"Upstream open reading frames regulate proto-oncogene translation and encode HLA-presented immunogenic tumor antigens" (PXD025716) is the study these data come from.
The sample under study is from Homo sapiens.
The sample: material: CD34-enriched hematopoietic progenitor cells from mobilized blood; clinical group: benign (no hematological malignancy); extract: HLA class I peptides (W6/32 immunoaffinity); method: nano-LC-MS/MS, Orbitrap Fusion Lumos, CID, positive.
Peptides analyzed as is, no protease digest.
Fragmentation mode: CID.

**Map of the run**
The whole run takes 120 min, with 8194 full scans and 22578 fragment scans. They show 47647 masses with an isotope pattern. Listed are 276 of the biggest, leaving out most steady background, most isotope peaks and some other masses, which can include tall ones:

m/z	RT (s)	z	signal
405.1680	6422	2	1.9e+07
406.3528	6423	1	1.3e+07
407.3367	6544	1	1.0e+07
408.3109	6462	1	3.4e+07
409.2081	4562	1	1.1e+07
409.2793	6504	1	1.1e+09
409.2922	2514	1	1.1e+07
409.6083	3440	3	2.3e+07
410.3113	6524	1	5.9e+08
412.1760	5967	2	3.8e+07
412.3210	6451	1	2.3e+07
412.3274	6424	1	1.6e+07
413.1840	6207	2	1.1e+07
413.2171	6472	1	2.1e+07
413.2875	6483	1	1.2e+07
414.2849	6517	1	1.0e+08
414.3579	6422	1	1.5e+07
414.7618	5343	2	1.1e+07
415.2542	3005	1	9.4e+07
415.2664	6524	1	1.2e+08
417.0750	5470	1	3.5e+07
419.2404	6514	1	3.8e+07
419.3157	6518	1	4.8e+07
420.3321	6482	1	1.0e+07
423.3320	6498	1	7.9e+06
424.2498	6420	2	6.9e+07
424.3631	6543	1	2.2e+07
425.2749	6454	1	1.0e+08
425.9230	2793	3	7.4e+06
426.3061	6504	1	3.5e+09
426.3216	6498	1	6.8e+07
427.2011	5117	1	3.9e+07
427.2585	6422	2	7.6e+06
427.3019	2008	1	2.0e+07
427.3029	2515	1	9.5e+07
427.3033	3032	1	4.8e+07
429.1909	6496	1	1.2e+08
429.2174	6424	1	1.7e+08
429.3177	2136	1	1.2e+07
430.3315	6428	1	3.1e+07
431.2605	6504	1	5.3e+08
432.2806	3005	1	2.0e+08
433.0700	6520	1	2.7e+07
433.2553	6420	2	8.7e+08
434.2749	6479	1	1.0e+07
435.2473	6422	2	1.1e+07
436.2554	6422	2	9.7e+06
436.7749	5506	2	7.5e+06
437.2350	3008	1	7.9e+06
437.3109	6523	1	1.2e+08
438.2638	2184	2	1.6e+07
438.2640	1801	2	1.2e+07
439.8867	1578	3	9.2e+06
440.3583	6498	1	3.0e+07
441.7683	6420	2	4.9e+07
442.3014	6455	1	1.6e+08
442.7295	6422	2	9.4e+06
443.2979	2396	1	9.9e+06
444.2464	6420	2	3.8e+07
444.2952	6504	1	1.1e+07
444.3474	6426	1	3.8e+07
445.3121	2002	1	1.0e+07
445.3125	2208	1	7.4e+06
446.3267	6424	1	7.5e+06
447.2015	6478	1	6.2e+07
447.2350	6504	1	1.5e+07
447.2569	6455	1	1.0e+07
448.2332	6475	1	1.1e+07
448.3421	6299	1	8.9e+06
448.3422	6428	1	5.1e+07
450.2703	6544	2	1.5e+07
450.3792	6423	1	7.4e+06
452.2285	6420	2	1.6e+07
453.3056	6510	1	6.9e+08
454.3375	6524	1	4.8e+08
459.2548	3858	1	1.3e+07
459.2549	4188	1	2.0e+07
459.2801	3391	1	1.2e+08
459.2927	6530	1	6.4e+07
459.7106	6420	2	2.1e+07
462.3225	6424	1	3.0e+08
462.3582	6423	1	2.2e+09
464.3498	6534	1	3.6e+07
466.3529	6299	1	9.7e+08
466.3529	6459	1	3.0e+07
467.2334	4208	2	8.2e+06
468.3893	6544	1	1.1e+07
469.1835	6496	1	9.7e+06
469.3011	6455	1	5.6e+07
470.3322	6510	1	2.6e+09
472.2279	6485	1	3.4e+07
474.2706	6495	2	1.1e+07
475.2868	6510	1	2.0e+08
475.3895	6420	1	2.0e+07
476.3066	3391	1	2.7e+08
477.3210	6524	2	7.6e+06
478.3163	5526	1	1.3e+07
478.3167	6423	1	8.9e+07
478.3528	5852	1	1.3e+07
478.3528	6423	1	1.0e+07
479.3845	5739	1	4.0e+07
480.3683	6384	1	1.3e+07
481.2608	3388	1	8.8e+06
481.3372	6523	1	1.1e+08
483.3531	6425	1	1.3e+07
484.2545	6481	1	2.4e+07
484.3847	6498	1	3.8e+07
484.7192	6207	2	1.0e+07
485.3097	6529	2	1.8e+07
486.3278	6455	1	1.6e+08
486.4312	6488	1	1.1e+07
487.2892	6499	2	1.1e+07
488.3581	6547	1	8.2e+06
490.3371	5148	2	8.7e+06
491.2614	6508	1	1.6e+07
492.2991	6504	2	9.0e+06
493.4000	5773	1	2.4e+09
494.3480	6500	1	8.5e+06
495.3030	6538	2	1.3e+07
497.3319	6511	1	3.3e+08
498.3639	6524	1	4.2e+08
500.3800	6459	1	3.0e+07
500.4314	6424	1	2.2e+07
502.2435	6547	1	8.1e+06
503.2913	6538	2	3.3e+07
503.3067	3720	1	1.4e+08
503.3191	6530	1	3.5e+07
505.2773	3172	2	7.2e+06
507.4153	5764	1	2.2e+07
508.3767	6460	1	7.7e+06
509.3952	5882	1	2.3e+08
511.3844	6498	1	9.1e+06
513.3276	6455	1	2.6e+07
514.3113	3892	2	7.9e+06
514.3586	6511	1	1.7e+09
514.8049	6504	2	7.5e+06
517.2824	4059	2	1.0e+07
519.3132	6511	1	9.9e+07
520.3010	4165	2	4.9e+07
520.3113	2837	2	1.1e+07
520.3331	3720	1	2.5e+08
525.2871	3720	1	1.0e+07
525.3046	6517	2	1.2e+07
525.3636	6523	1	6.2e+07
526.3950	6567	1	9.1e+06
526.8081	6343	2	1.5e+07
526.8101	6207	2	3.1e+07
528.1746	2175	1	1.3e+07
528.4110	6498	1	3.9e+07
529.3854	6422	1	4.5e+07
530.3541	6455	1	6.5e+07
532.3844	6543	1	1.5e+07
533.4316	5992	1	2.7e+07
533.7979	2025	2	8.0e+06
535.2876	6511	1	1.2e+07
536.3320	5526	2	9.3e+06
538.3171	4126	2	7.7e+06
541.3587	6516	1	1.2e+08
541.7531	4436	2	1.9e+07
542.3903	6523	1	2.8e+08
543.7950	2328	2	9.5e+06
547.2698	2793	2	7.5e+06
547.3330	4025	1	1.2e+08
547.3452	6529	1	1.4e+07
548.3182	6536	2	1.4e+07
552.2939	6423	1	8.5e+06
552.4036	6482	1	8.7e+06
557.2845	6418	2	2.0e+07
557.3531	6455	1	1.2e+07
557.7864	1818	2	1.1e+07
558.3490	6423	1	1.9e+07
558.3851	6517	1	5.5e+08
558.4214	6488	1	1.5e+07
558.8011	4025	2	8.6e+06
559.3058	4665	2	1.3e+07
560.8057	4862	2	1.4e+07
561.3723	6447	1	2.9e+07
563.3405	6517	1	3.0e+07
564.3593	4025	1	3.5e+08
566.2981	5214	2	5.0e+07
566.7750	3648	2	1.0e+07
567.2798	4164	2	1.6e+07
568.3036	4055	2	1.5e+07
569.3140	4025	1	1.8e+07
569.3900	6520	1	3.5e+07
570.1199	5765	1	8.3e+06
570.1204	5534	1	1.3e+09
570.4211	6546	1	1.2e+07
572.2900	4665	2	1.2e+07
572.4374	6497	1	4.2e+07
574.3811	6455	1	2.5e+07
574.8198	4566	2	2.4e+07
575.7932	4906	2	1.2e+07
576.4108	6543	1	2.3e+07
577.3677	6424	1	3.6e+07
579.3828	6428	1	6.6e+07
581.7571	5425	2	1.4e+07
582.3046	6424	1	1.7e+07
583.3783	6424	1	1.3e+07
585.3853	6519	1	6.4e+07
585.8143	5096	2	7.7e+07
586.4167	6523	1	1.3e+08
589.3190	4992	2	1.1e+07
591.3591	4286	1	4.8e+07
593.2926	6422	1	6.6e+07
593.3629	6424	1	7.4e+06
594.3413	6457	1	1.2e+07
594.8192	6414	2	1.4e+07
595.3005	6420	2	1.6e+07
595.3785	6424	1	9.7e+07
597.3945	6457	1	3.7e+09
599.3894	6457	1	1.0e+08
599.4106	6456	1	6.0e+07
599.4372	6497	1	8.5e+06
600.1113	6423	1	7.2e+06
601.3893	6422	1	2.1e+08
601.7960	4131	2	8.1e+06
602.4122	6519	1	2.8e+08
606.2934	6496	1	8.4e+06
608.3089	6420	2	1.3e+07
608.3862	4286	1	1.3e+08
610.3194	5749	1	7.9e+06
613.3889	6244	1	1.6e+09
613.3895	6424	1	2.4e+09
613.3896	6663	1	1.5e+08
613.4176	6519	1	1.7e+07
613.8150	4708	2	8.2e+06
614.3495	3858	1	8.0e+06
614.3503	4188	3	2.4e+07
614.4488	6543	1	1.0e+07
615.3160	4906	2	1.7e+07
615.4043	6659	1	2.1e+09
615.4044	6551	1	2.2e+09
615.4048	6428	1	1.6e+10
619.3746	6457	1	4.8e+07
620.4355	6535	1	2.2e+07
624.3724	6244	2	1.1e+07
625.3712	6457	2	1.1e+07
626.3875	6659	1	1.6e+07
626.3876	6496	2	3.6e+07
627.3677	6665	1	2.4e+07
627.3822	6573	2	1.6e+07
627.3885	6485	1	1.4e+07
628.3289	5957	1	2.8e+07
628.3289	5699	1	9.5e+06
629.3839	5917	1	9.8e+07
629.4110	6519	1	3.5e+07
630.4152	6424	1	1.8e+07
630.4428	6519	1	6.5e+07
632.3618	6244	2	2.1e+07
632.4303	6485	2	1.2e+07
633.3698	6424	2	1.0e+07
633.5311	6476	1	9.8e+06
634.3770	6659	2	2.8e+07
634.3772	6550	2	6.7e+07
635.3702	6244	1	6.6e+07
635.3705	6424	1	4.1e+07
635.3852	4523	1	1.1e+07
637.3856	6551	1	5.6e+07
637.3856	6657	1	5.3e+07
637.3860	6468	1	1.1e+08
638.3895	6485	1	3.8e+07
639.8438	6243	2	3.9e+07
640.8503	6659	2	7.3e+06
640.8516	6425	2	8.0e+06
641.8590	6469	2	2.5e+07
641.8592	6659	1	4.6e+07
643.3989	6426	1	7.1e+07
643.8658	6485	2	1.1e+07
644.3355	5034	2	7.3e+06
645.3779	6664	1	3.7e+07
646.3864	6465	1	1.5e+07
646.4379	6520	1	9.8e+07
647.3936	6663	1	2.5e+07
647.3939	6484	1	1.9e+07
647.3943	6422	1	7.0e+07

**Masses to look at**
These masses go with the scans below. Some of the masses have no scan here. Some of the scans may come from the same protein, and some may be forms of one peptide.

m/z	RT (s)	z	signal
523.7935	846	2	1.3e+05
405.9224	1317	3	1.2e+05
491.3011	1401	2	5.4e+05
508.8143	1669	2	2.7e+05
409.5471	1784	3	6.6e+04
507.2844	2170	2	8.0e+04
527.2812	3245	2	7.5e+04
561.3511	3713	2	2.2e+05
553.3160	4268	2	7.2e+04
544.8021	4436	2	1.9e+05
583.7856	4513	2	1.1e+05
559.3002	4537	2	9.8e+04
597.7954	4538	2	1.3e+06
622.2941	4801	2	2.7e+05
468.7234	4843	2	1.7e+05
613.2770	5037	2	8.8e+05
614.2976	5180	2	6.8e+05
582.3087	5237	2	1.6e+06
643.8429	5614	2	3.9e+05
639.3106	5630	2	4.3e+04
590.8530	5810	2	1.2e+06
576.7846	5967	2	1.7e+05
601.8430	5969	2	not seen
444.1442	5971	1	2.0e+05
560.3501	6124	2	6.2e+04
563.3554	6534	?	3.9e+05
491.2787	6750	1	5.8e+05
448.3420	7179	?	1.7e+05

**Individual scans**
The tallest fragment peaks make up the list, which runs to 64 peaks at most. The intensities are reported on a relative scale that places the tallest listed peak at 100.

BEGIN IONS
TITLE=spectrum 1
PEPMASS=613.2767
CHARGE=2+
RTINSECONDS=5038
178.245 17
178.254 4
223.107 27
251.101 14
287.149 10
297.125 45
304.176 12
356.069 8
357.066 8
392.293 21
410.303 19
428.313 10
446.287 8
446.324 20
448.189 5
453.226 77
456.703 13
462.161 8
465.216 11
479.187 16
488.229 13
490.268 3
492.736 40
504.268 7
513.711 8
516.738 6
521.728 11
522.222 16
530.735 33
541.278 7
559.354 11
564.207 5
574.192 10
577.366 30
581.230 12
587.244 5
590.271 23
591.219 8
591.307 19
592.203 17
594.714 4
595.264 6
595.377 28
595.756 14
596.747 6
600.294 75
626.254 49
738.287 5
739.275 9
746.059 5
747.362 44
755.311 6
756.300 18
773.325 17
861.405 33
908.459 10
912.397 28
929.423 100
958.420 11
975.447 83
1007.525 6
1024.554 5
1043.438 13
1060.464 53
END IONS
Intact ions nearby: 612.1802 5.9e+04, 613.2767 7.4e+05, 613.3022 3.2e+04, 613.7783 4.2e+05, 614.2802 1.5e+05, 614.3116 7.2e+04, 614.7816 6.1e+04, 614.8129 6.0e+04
Fragment annotation:
297.125 → y2
453.226 → y3
600.294 → y4
747.362 → y5
861.405 → y6
975.447 → y7
488.229 → y7 2+
251.101 → b2
479.187 → b4
626.254 → b5
773.325 → b6
929.423 → b7
465.216 → b7 2+
1060.464 → b8
530.735 → b8 2+
958.420 → y7-NH3
462.161 → b4-NH3
755.311 → b6-H2O
756.300 → b6-NH3
912.397 → b7-NH3
456.703 → b7-NH3 2+
1043.438 → b8-NH3
521.728 → b8-H2O 2+
522.222 → b8-NH3 2+
223.107 → a2
304.176 → internal-FR
Top candidate: SYNNFFRMF (prob. 99%)

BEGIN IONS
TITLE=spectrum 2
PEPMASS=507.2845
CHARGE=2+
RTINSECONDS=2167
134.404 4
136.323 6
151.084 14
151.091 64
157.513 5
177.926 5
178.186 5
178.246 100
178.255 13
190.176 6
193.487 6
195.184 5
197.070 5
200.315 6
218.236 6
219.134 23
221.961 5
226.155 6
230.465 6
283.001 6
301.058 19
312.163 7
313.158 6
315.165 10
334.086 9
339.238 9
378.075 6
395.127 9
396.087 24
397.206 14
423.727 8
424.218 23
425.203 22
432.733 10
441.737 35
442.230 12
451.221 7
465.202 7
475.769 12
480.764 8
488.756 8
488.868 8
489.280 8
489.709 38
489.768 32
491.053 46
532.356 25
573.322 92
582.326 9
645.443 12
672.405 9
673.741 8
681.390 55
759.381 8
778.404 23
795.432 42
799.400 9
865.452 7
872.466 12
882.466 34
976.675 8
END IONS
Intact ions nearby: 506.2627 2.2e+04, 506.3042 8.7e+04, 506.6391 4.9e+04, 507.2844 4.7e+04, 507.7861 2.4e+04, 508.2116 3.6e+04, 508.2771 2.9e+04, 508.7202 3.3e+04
Fragment annotation:
219.134 → y2
226.155 → b2
339.238 → b3
582.326 → b5
681.390 → b6
795.432 → b7
882.466 → b8
441.737 → b8 2+
315.165 → y3-H2O
778.404 → b7-NH3
432.733 → b8-H2O 2+
Top candidate: KPIQDVNSL (prob. 99%)

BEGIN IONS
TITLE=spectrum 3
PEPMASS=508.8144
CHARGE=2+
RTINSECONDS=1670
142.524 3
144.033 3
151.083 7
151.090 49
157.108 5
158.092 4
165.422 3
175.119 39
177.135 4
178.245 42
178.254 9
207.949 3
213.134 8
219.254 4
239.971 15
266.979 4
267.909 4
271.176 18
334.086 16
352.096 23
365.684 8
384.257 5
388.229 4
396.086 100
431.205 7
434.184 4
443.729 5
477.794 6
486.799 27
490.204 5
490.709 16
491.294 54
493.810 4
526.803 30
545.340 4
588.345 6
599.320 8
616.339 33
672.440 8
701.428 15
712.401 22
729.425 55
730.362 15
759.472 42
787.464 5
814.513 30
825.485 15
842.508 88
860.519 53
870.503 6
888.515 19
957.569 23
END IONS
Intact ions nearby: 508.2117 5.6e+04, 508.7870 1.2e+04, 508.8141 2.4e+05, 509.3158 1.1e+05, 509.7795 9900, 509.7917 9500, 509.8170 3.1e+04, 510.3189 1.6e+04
Fragment annotation:
175.119 → y1
672.440 → y6
759.472 → y7
860.519 → y8
616.339 → b6
729.425 → b7
842.508 → b8
157.108 → y1-H2O
158.092 → y1-NH3
271.176 → y2-NH3
384.257 → y3-NH3
599.320 → b6-NH3
712.401 → b7-NH3
825.485 → b8-NH3
588.345 → a6
701.428 → a7
814.513 → a8
Top candidate: RTSASIILR (prob. 99%)

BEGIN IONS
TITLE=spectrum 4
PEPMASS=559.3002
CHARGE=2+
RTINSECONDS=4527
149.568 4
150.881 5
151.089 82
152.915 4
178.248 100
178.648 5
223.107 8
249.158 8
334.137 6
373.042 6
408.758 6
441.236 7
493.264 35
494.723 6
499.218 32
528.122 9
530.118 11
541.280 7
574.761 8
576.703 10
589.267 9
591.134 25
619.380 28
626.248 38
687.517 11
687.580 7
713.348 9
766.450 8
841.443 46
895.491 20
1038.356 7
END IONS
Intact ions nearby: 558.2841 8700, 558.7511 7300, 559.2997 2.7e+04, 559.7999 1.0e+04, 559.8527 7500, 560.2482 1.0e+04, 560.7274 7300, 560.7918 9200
Fragment annotation:
223.107 → y2
499.218 → y4
713.348 → y6
841.443 → y7
619.380 → b5
766.450 → b6
895.491 → b7
334.137 → y3-H2O
249.158 → a2
Top candidate: LYKTIFEGF (prob. 99%)

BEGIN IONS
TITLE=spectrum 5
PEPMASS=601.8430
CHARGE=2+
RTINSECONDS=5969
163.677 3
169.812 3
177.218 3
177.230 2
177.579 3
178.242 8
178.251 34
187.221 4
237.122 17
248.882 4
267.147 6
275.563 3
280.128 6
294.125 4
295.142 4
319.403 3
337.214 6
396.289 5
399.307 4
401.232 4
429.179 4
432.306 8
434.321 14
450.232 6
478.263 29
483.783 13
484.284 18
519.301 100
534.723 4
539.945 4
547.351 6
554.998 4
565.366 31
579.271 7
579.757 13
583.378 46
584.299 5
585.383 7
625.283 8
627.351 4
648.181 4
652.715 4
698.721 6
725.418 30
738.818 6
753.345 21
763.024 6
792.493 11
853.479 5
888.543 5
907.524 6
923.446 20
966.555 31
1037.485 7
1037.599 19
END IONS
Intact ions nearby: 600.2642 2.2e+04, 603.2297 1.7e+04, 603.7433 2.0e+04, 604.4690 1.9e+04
Fragment annotation:
237.122 → y2
478.263 → y4
484.284 → b4
725.418 → b6
853.479 → b7
966.555 → b8
1037.599 → b9
Top candidate: QELILQQIAF (prob. 50%); QELLLQQIAF (prob. 50%)
Another precursor seems to contribute: VYVDFEGINF, charge 2, m/z 601.79; its peaks: y2 280.128, y4 450.232, b6 753.345, b8 923.446, b9 1037.485

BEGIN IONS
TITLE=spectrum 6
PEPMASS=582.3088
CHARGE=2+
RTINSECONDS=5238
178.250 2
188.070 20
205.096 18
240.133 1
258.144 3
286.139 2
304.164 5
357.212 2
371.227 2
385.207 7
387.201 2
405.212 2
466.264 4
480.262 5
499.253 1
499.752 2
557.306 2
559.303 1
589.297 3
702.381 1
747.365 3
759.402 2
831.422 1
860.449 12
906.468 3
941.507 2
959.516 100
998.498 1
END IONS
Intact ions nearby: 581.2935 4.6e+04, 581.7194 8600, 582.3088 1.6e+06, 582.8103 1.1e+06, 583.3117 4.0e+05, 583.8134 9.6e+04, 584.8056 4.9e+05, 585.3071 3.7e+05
Fragment annotation:
205.096 → y1
304.164 → y2
589.297 → y5
702.381 → y6
759.402 → y7
906.468 → y8
258.144 → b2
405.212 → b3
747.365 → b7
860.449 → b8
959.516 → b9
480.262 → b9 2+
240.133 → b2-H2O
387.201 → b3-H2O
557.306 → b5-H2O
941.507 → b9-H2O
286.139 → internal-IGD
385.207 → internal-GDLV
Top candidate: KEFGIGDLVW (prob. 99%)

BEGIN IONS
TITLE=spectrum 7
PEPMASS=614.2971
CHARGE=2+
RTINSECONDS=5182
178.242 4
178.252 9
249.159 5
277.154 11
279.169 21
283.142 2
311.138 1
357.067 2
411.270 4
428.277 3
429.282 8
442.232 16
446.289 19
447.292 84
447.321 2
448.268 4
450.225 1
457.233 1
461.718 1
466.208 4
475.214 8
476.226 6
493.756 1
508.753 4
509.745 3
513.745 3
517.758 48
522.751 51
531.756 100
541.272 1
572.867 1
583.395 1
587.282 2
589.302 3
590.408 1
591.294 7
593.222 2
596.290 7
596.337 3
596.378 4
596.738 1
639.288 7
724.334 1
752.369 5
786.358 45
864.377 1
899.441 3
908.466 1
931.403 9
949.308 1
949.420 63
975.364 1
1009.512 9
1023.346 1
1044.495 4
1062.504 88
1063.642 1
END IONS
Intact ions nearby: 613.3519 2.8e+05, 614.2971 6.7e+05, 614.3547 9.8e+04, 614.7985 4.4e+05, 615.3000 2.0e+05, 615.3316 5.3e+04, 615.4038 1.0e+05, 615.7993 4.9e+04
Fragment annotation:
279.169 → y2
442.232 → y3
589.302 → y4
752.369 → y5
908.466 → y6
1009.512 → y7
476.226 → b4
639.288 → b5
786.358 → b6
949.420 → b7
475.214 → b7 2+
1062.504 → b8
531.756 → b8 2+
931.403 → b7-H2O
466.208 → b7-H2O 2+
1044.495 → b8-H2O
522.751 → b8-H2O 2+
249.159 → internal-YL-CO
277.154 → internal-YL
283.142 → internal-YF-CO
311.138 → internal-YF
587.282 → internal-YFYL
Top candidate: SMTRYFYLF (prob. 99%)

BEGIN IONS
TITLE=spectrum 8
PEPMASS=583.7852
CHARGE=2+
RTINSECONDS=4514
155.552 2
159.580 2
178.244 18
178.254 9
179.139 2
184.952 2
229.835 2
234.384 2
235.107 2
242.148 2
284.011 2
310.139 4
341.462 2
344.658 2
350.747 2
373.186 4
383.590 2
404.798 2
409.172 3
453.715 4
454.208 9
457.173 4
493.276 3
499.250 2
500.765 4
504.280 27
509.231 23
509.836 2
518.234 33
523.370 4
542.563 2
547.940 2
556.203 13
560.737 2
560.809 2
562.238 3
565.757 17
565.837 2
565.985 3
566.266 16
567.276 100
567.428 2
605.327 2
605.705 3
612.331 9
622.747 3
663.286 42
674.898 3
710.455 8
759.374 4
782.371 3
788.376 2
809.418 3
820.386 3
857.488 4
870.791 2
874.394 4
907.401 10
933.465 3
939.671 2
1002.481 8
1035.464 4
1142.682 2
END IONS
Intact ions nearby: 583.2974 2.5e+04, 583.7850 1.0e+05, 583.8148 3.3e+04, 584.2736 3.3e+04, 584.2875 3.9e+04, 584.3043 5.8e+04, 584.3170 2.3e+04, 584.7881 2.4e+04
Fragment annotation:
504.280 → y4
605.327 → y5
562.238 → b4
663.286 → b5
907.401 → b7
454.208 → b7 2+
1035.464 → b8
518.234 → b8 2+
242.148 → y2-H2O
509.231 → b8-H2O 2+
373.186 → internal-PFQ
Top candidate: HYFNTPFQL (prob. 99%)

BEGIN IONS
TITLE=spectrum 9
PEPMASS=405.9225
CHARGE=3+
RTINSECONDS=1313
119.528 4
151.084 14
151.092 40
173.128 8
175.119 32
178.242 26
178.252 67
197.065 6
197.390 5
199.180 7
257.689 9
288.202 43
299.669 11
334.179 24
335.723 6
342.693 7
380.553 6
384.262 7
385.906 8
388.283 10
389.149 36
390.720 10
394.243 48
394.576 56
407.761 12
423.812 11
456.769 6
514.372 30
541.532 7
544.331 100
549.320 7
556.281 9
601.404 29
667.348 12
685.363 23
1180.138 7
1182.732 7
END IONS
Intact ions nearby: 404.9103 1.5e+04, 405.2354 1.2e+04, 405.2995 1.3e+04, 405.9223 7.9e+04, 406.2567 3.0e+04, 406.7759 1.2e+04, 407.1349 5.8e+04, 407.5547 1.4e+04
Fragment annotation:
175.119 → y1
288.202 → y2
514.372 → y4
257.689 → y4 2+
601.404 → y5
384.262 → y3-NH3
299.669 → b6-NH3 2+
685.363 → b7-NH3
342.693 → b7-H2O 2+
Top candidate: KARTSASIILR (prob. 98%)

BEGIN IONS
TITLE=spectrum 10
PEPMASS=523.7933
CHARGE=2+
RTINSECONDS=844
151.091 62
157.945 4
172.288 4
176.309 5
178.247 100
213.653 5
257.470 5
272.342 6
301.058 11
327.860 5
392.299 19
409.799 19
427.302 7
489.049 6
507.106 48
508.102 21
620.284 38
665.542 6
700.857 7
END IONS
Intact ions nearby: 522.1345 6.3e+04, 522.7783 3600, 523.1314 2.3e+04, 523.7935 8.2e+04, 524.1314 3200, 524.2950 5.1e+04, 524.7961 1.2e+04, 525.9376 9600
Fragment annotation: -
Top candidate: no peptide assigned

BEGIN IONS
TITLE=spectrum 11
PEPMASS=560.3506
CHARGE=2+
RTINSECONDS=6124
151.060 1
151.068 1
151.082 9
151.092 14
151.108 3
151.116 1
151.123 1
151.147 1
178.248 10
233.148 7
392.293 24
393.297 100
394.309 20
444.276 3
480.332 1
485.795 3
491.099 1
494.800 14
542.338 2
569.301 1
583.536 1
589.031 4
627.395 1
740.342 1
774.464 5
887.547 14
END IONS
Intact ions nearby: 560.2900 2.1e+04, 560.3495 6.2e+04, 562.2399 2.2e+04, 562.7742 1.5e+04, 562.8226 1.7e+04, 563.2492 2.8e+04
Fragment annotation:
233.148 → y2
480.332 → b4
627.395 → b5
774.464 → b6
887.547 → b7
444.276 → b7 2+
494.800 → b8 2+
485.795 → b8-H2O 2+
Top candidate: RPLLFFITL (prob. 99%)

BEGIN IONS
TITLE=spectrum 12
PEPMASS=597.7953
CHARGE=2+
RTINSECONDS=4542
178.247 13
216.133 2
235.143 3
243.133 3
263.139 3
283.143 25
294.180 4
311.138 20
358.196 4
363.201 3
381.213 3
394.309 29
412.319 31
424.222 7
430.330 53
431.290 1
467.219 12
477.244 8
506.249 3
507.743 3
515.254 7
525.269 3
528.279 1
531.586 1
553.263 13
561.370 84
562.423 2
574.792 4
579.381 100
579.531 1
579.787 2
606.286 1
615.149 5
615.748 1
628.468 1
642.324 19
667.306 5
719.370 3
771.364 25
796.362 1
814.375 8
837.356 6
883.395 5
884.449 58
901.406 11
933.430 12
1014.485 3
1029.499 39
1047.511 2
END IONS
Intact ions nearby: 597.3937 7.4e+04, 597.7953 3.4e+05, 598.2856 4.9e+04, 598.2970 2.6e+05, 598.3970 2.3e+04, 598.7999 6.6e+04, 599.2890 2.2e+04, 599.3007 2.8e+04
Fragment annotation:
294.180 → y2
381.213 → y3
528.279 → y4
642.324 → y6
771.364 → y7
884.449 → y8
1047.511 → y9
311.138 → b2
424.222 → b3
553.263 → b4
667.306 → b6
814.375 → b7
901.406 → b8
1029.499 → b9
515.254 → b9 2+
363.201 → y3-H2O
796.362 → b7-H2O
883.395 → b8-H2O
506.249 → b9-H2O 2+
283.143 → a2
525.269 → a4
Top candidate: FYLEGGFSKF (prob. 99%)

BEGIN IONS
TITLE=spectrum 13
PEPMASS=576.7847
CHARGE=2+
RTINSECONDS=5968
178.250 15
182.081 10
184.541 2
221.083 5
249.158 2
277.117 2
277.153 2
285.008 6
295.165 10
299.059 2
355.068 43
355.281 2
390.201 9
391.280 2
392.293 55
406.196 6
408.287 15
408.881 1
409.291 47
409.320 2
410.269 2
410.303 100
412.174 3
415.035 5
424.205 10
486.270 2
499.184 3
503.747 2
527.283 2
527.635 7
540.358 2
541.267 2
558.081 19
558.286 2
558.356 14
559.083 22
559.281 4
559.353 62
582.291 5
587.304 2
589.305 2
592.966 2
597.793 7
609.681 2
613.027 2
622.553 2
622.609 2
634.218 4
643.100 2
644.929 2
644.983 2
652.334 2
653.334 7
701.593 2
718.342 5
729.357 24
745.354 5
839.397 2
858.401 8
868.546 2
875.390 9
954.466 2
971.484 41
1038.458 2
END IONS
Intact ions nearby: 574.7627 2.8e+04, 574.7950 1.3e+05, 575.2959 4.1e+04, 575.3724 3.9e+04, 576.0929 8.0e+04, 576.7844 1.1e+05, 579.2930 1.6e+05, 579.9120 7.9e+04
Fragment annotation:
182.081 → y1
295.165 → y2
424.205 → y3
718.342 → y5
582.291 → b5
729.357 → b6
858.401 → b7
971.484 → b8
277.153 → y2-H2O
406.196 → y3-H2O
Top candidate: VYATFFEIY (prob. 99%)

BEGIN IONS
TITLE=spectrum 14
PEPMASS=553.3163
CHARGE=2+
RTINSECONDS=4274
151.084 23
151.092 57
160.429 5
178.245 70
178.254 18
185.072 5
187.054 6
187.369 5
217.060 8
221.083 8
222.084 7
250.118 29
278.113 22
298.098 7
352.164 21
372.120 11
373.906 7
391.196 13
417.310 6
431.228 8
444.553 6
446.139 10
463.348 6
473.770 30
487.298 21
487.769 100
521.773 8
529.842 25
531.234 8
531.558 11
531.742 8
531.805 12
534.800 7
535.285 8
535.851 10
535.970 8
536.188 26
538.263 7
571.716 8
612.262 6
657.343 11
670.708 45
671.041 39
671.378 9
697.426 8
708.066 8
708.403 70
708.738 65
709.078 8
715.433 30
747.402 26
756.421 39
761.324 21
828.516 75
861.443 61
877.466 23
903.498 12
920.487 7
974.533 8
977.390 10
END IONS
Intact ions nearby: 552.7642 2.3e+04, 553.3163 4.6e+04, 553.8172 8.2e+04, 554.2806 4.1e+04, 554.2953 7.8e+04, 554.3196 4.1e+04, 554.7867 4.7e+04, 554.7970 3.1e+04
Fragment annotation:
715.433 → y6
828.516 → y7
278.113 → b2
391.196 → b3
747.402 → b6
861.443 → b7
431.228 → b7 2+
974.533 → b8
487.769 → b8 2+
697.426 → y6-H2O
250.118 → a2
Top candidate: NYIKDLNIL (prob. 99%)

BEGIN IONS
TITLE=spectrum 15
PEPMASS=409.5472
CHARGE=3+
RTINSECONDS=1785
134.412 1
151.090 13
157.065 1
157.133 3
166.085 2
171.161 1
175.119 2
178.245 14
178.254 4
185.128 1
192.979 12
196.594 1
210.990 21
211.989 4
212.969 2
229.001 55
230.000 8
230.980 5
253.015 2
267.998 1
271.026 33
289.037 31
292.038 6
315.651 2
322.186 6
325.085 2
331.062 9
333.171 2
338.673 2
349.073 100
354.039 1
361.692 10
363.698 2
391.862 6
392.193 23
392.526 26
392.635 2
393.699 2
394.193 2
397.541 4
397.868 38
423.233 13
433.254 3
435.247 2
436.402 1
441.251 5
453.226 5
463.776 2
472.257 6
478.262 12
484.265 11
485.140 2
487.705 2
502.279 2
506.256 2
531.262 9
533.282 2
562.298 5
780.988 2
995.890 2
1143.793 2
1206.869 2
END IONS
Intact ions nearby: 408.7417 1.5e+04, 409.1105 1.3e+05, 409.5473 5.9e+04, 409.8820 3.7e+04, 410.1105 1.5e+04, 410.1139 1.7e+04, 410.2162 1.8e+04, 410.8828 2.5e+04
Fragment annotation:
175.119 → y1
322.186 → y2
423.233 → y3
333.171 → y5 2+
433.254 → b3
562.298 → b4
338.673 → b5 2+
453.226 → b7 2+
533.282 → y4-H2O
393.699 → b6-H2O 2+
394.193 → b6-NH3 2+
Top candidate: RYLENQTFR (prob. 90%)

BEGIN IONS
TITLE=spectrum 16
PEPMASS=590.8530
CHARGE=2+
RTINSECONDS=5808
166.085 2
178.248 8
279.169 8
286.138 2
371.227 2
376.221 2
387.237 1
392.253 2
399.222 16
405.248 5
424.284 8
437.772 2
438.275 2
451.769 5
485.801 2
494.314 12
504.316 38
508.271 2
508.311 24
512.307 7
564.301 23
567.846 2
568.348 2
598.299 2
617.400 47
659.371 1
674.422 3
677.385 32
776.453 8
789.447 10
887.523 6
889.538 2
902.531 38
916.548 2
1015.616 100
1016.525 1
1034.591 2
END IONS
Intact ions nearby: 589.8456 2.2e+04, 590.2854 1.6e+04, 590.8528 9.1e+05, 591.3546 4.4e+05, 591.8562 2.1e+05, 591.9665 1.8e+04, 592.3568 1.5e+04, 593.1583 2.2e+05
Fragment annotation:
166.085 → y1
279.169 → y2
392.253 → y3
564.301 → y5
677.385 → y6
776.453 → y7
889.538 → y8
405.248 → b3
504.316 → b4
617.400 → b5
674.422 → b6
789.447 → b7
902.531 → b8
451.769 → b8 2+
1015.616 → b9
508.311 → b9 2+
659.371 → y6-H2O
1034.591 → y9-H2O
387.237 → b3-H2O
286.138 → internal-IGD
376.221 → internal-YLV
399.222 → internal-IGDL
Top candidate: KYLVIGDLLF (prob. 99%)

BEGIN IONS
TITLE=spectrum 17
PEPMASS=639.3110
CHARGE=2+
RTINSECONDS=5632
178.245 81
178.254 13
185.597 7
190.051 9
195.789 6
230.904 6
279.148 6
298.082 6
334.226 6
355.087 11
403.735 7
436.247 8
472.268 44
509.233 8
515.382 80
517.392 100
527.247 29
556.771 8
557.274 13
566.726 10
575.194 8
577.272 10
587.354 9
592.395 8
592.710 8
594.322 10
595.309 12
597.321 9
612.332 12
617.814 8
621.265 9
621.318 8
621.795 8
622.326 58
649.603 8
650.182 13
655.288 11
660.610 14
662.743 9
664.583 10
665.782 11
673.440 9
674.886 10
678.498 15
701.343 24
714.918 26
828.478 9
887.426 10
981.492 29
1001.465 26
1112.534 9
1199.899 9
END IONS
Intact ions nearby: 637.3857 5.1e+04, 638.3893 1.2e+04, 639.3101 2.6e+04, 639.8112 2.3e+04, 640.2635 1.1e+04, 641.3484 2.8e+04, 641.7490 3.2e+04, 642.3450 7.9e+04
Fragment annotation:
701.343 → y5
887.426 → y6
1001.465 → y7
577.272 → b4
981.492 → b7
1112.534 → b8
556.771 → b8 2+
Top candidate: IYNWFTRMF (prob. 90%)

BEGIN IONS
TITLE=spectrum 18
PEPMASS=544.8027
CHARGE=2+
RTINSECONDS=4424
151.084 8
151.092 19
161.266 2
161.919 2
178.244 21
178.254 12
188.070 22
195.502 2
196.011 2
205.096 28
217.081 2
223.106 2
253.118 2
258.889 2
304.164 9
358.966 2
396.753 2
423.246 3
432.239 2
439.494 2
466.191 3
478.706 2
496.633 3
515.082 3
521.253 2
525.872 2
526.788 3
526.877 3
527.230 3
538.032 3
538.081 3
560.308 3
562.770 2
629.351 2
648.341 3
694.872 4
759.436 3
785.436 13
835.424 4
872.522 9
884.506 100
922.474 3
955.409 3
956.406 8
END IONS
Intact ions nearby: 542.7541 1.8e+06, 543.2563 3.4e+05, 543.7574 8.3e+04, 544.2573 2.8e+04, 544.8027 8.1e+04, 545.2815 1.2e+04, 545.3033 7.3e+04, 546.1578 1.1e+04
Fragment annotation:
205.096 → y1
304.164 → y2
759.436 → y6
872.522 → y7
217.081 → b2
785.436 → b7
884.506 → b8
Top candidate: SEIKDVLVW (prob. 99%)

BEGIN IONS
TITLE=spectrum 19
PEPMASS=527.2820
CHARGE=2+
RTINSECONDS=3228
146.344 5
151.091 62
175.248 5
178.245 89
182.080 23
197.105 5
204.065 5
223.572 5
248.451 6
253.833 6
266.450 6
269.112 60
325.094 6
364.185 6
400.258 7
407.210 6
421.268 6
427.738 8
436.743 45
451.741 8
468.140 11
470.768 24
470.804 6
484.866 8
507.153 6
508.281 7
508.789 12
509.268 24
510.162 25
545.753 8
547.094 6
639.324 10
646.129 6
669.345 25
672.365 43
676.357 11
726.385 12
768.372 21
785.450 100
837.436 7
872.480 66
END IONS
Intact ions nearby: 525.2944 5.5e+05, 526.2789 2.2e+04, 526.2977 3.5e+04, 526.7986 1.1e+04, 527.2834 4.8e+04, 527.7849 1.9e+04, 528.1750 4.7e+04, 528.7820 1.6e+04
Fragment annotation:
182.080 → y1
269.112 → y2
669.345 → y6
672.365 → b6
785.450 → b7
872.480 → b8
436.743 → b8 2+
364.185 → y3-H2O
427.738 → b8-H2O 2+
Top candidate: REVSSLLSY (prob. 99%)

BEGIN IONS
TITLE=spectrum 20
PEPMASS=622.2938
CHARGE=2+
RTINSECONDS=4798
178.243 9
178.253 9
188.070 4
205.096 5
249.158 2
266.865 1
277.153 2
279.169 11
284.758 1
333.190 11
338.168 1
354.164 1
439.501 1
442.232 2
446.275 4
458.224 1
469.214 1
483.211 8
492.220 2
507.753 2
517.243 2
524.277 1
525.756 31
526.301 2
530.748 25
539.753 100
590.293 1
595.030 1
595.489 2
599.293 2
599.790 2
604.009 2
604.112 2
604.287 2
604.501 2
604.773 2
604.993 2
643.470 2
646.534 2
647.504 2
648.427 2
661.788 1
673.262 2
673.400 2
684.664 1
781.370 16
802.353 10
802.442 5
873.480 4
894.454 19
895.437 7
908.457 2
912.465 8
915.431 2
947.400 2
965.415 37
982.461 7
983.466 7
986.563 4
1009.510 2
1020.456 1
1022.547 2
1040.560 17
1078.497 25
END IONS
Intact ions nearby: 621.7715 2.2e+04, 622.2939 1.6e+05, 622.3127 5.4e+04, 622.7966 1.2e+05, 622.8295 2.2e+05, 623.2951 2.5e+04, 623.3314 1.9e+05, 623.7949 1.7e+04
Compared with scan 7, the neutral mass is about 15.99 Da heavier. Recurring here: scan 7's y2, y3, y6 and y7. Shifted by that mass, divided by the ion's charge: scan 7's b4 to 492.220, b6 to 802.353, b7 to 965.415, b7 2+ to 483.211, b8 to 1078.497.
Fragment annotation:
279.169 → y2
442.232 → y3
908.457 → y6
1009.510 → y7
492.220 → b4
802.353 → b6
965.415 → b7
483.211 → b7 2+
1078.497 → b8
539.753 → b8 2+
947.400 → b7-H2O
530.748 → b8-H2O 2+
590.293 → p-CH4SO 2+
249.158 → internal-YL-CO
277.153 → internal-YL
Top candidate: SM[Oxidation]TRYFYLF (prob. 99%)
Another precursor seems to contribute: EELAENILKW, charge 2, m/z 622.83; its peaks: y1 205.096, y2 333.190, y3 446.275, y5 673.400, y6 802.442, y7 873.480, b8 912.465, y8 986.563, b9 1040.560

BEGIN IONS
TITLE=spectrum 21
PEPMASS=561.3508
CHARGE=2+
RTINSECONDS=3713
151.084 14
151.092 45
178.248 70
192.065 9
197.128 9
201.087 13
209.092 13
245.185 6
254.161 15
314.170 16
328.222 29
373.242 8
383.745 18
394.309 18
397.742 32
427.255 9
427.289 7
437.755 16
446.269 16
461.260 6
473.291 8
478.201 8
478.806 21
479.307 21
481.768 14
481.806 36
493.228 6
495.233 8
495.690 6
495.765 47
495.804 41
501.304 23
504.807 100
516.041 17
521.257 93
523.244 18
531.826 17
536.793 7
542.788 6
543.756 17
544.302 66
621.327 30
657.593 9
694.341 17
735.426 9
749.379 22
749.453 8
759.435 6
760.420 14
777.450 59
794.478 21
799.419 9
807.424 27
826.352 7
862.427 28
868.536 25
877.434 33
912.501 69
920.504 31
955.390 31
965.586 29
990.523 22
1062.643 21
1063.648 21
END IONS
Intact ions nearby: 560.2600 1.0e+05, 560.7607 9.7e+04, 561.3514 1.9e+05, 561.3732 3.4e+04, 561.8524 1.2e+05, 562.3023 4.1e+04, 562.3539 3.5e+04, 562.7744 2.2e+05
Fragment annotation:
328.222 → y3
427.289 → y4
868.536 → y7
965.586 → y8
254.161 → b2
794.478 → b6
397.742 → b6 2+
446.269 → b7 2+
495.804 → b8 2+
777.450 → b6-NH3
437.755 → b7-NH3 2+
Top candidate: RPRWVVPVL (prob. 98%)

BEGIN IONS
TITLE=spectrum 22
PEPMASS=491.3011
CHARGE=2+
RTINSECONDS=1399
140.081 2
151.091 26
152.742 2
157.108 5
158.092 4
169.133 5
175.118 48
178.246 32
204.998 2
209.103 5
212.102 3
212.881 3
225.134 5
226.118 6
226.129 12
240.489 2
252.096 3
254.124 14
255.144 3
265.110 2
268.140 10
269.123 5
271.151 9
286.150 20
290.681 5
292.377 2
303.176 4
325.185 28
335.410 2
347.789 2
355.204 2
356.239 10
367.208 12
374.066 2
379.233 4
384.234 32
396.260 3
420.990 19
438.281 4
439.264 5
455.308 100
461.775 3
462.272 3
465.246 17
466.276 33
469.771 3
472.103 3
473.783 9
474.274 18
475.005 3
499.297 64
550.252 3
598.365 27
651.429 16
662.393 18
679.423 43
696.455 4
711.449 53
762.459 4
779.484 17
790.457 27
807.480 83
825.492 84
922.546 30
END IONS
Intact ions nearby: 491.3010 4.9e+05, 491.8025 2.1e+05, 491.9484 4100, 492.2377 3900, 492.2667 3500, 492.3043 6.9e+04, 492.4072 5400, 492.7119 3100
Fragment annotation:
175.118 → y1
303.176 → y2
499.297 → y4
598.365 → y5
711.449 → y6
825.492 → y7
271.151 → b2
384.234 → b3
290.681 → b5 2+
679.423 → b6
807.480 → b7
157.108 → y1-H2O
158.092 → y1-NH3
286.150 → y2-NH3
254.124 → b2-NH3
367.208 → b3-NH3
466.276 → b4-NH3
662.393 → b6-NH3
790.457 → b7-NH3
356.239 → a3
651.429 → a6
779.484 → a7
325.185 → internal-PVQ
Top candidate: RNLVPVQR (prob. 98%)

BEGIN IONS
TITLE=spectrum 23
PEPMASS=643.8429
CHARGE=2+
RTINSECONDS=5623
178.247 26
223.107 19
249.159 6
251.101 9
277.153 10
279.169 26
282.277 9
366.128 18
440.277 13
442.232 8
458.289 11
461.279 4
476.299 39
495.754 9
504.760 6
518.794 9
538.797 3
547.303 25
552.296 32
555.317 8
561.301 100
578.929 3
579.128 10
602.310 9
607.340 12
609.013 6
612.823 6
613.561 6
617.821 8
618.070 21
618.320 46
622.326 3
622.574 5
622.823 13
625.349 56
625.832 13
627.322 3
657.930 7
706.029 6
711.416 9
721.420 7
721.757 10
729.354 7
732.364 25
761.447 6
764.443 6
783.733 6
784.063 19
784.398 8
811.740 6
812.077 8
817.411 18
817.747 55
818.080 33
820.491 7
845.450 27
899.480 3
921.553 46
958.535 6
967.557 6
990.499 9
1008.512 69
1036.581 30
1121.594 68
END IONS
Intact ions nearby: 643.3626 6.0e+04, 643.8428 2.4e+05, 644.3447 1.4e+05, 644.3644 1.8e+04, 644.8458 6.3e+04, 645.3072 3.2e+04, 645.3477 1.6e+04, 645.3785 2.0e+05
Fragment annotation:
279.169 → y2
442.232 → y3
555.317 → y4
711.416 → y5
921.553 → y7
461.279 → y7 2+
1036.581 → y8
518.794 → y8 2+
251.101 → b2
366.128 → b3
732.364 → b6
845.450 → b7
1008.512 → b8
504.760 → b8 2+
1121.594 → b9
561.301 → b9 2+
990.499 → b8-H2O
495.754 → b8-H2O 2+
552.296 → b9-H2O 2+
223.107 → a2
249.159 → internal-IY-CO
277.153 → internal-IY
Top candidate: SYDPLRIYLF (prob. 99%)

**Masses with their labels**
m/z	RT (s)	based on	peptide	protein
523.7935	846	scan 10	unknown	-
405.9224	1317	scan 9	KARTSASIILR	TCP1
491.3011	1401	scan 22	RNLVPVQR	SP100 (or a close relative)
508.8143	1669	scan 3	RTSASIILR	TCP1
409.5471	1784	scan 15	RYLENQTFR	KIF2A
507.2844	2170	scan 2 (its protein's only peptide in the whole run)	KPIQDVNSL	KDM3A (rests on one peptide)
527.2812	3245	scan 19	REVSSLLSY	DNMT3B
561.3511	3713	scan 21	RPRWVVPVL	USP9X (or a close relative)
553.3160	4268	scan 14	NYIKDLNIL	CTDSPL2
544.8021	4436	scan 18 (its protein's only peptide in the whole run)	SEIKDVLVW	PPFIA1 (rests on one peptide)
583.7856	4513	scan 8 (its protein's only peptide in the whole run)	HYFNTPFQL	PPTC7 (rests on one peptide)
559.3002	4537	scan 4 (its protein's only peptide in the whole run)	LYKTIFEGF	CEP104 (rests on one peptide)
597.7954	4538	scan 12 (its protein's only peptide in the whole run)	FYLEGGFSKF	DUSP6 (rests on one peptide)
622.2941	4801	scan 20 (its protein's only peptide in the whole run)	SM[Oxidation]TRYFYLF	CASP4 (or a close relative) (rests on one peptide)
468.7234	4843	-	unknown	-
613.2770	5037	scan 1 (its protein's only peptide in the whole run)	SYNNFFRMF	PPP2R2A (or a close relative) (rests on one peptide)
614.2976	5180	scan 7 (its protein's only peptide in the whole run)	SMTRYFYLF	CASP4 (or a close relative) (rests on one peptide)
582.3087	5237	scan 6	KEFGIGDLVW	DNMT3B
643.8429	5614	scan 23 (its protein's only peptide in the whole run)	SYDPLRIYLF	TTLL4 (rests on one peptide)
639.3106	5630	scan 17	IYNWFTRMF	FOXP1 (or a close relative)
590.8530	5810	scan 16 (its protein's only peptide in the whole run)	KYLVIGDLLF	Putative synaptogyrin-2 like protein (A8MWL6) (or a close relative) (rests on one peptide)
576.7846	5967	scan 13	VYATFFEIY	KIF2A
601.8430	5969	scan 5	QELILQQIAF (I or L uncertain)	TFDP1 (or a close relative)
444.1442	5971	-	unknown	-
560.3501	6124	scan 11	RPLLFFITL	USP9X (or a close relative)
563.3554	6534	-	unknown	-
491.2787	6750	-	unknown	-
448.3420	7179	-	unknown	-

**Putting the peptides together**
- Scans 3 and 9: 2 peptides of T-complex protein 1 subunit alpha (TCP1, P17987). These scans cover residues 368-378 of its 556 residues.
- Scans 6 and 19: 2 peptides of DNA (cytosine-5)-methyltransferase 3B (DNMT3B, Q9UBC3). These scans cover residues 58-66 and 221-230 of its 853 residues.
- Scans 11 and 21: 2 peptides of Ubiquitin carboxyl-terminal hydrolase 9X (USP9X, Q93008). These scans cover residues 81-89 and 1348-1356 of its 2554 residues. Each could also come from a close relative.
- Scans 13 and 15: 2 peptides of Kinesin-like protein KIF2A (KIF2A, O00139). These scans cover residues 267-275 and 362-370 of its 706 residues.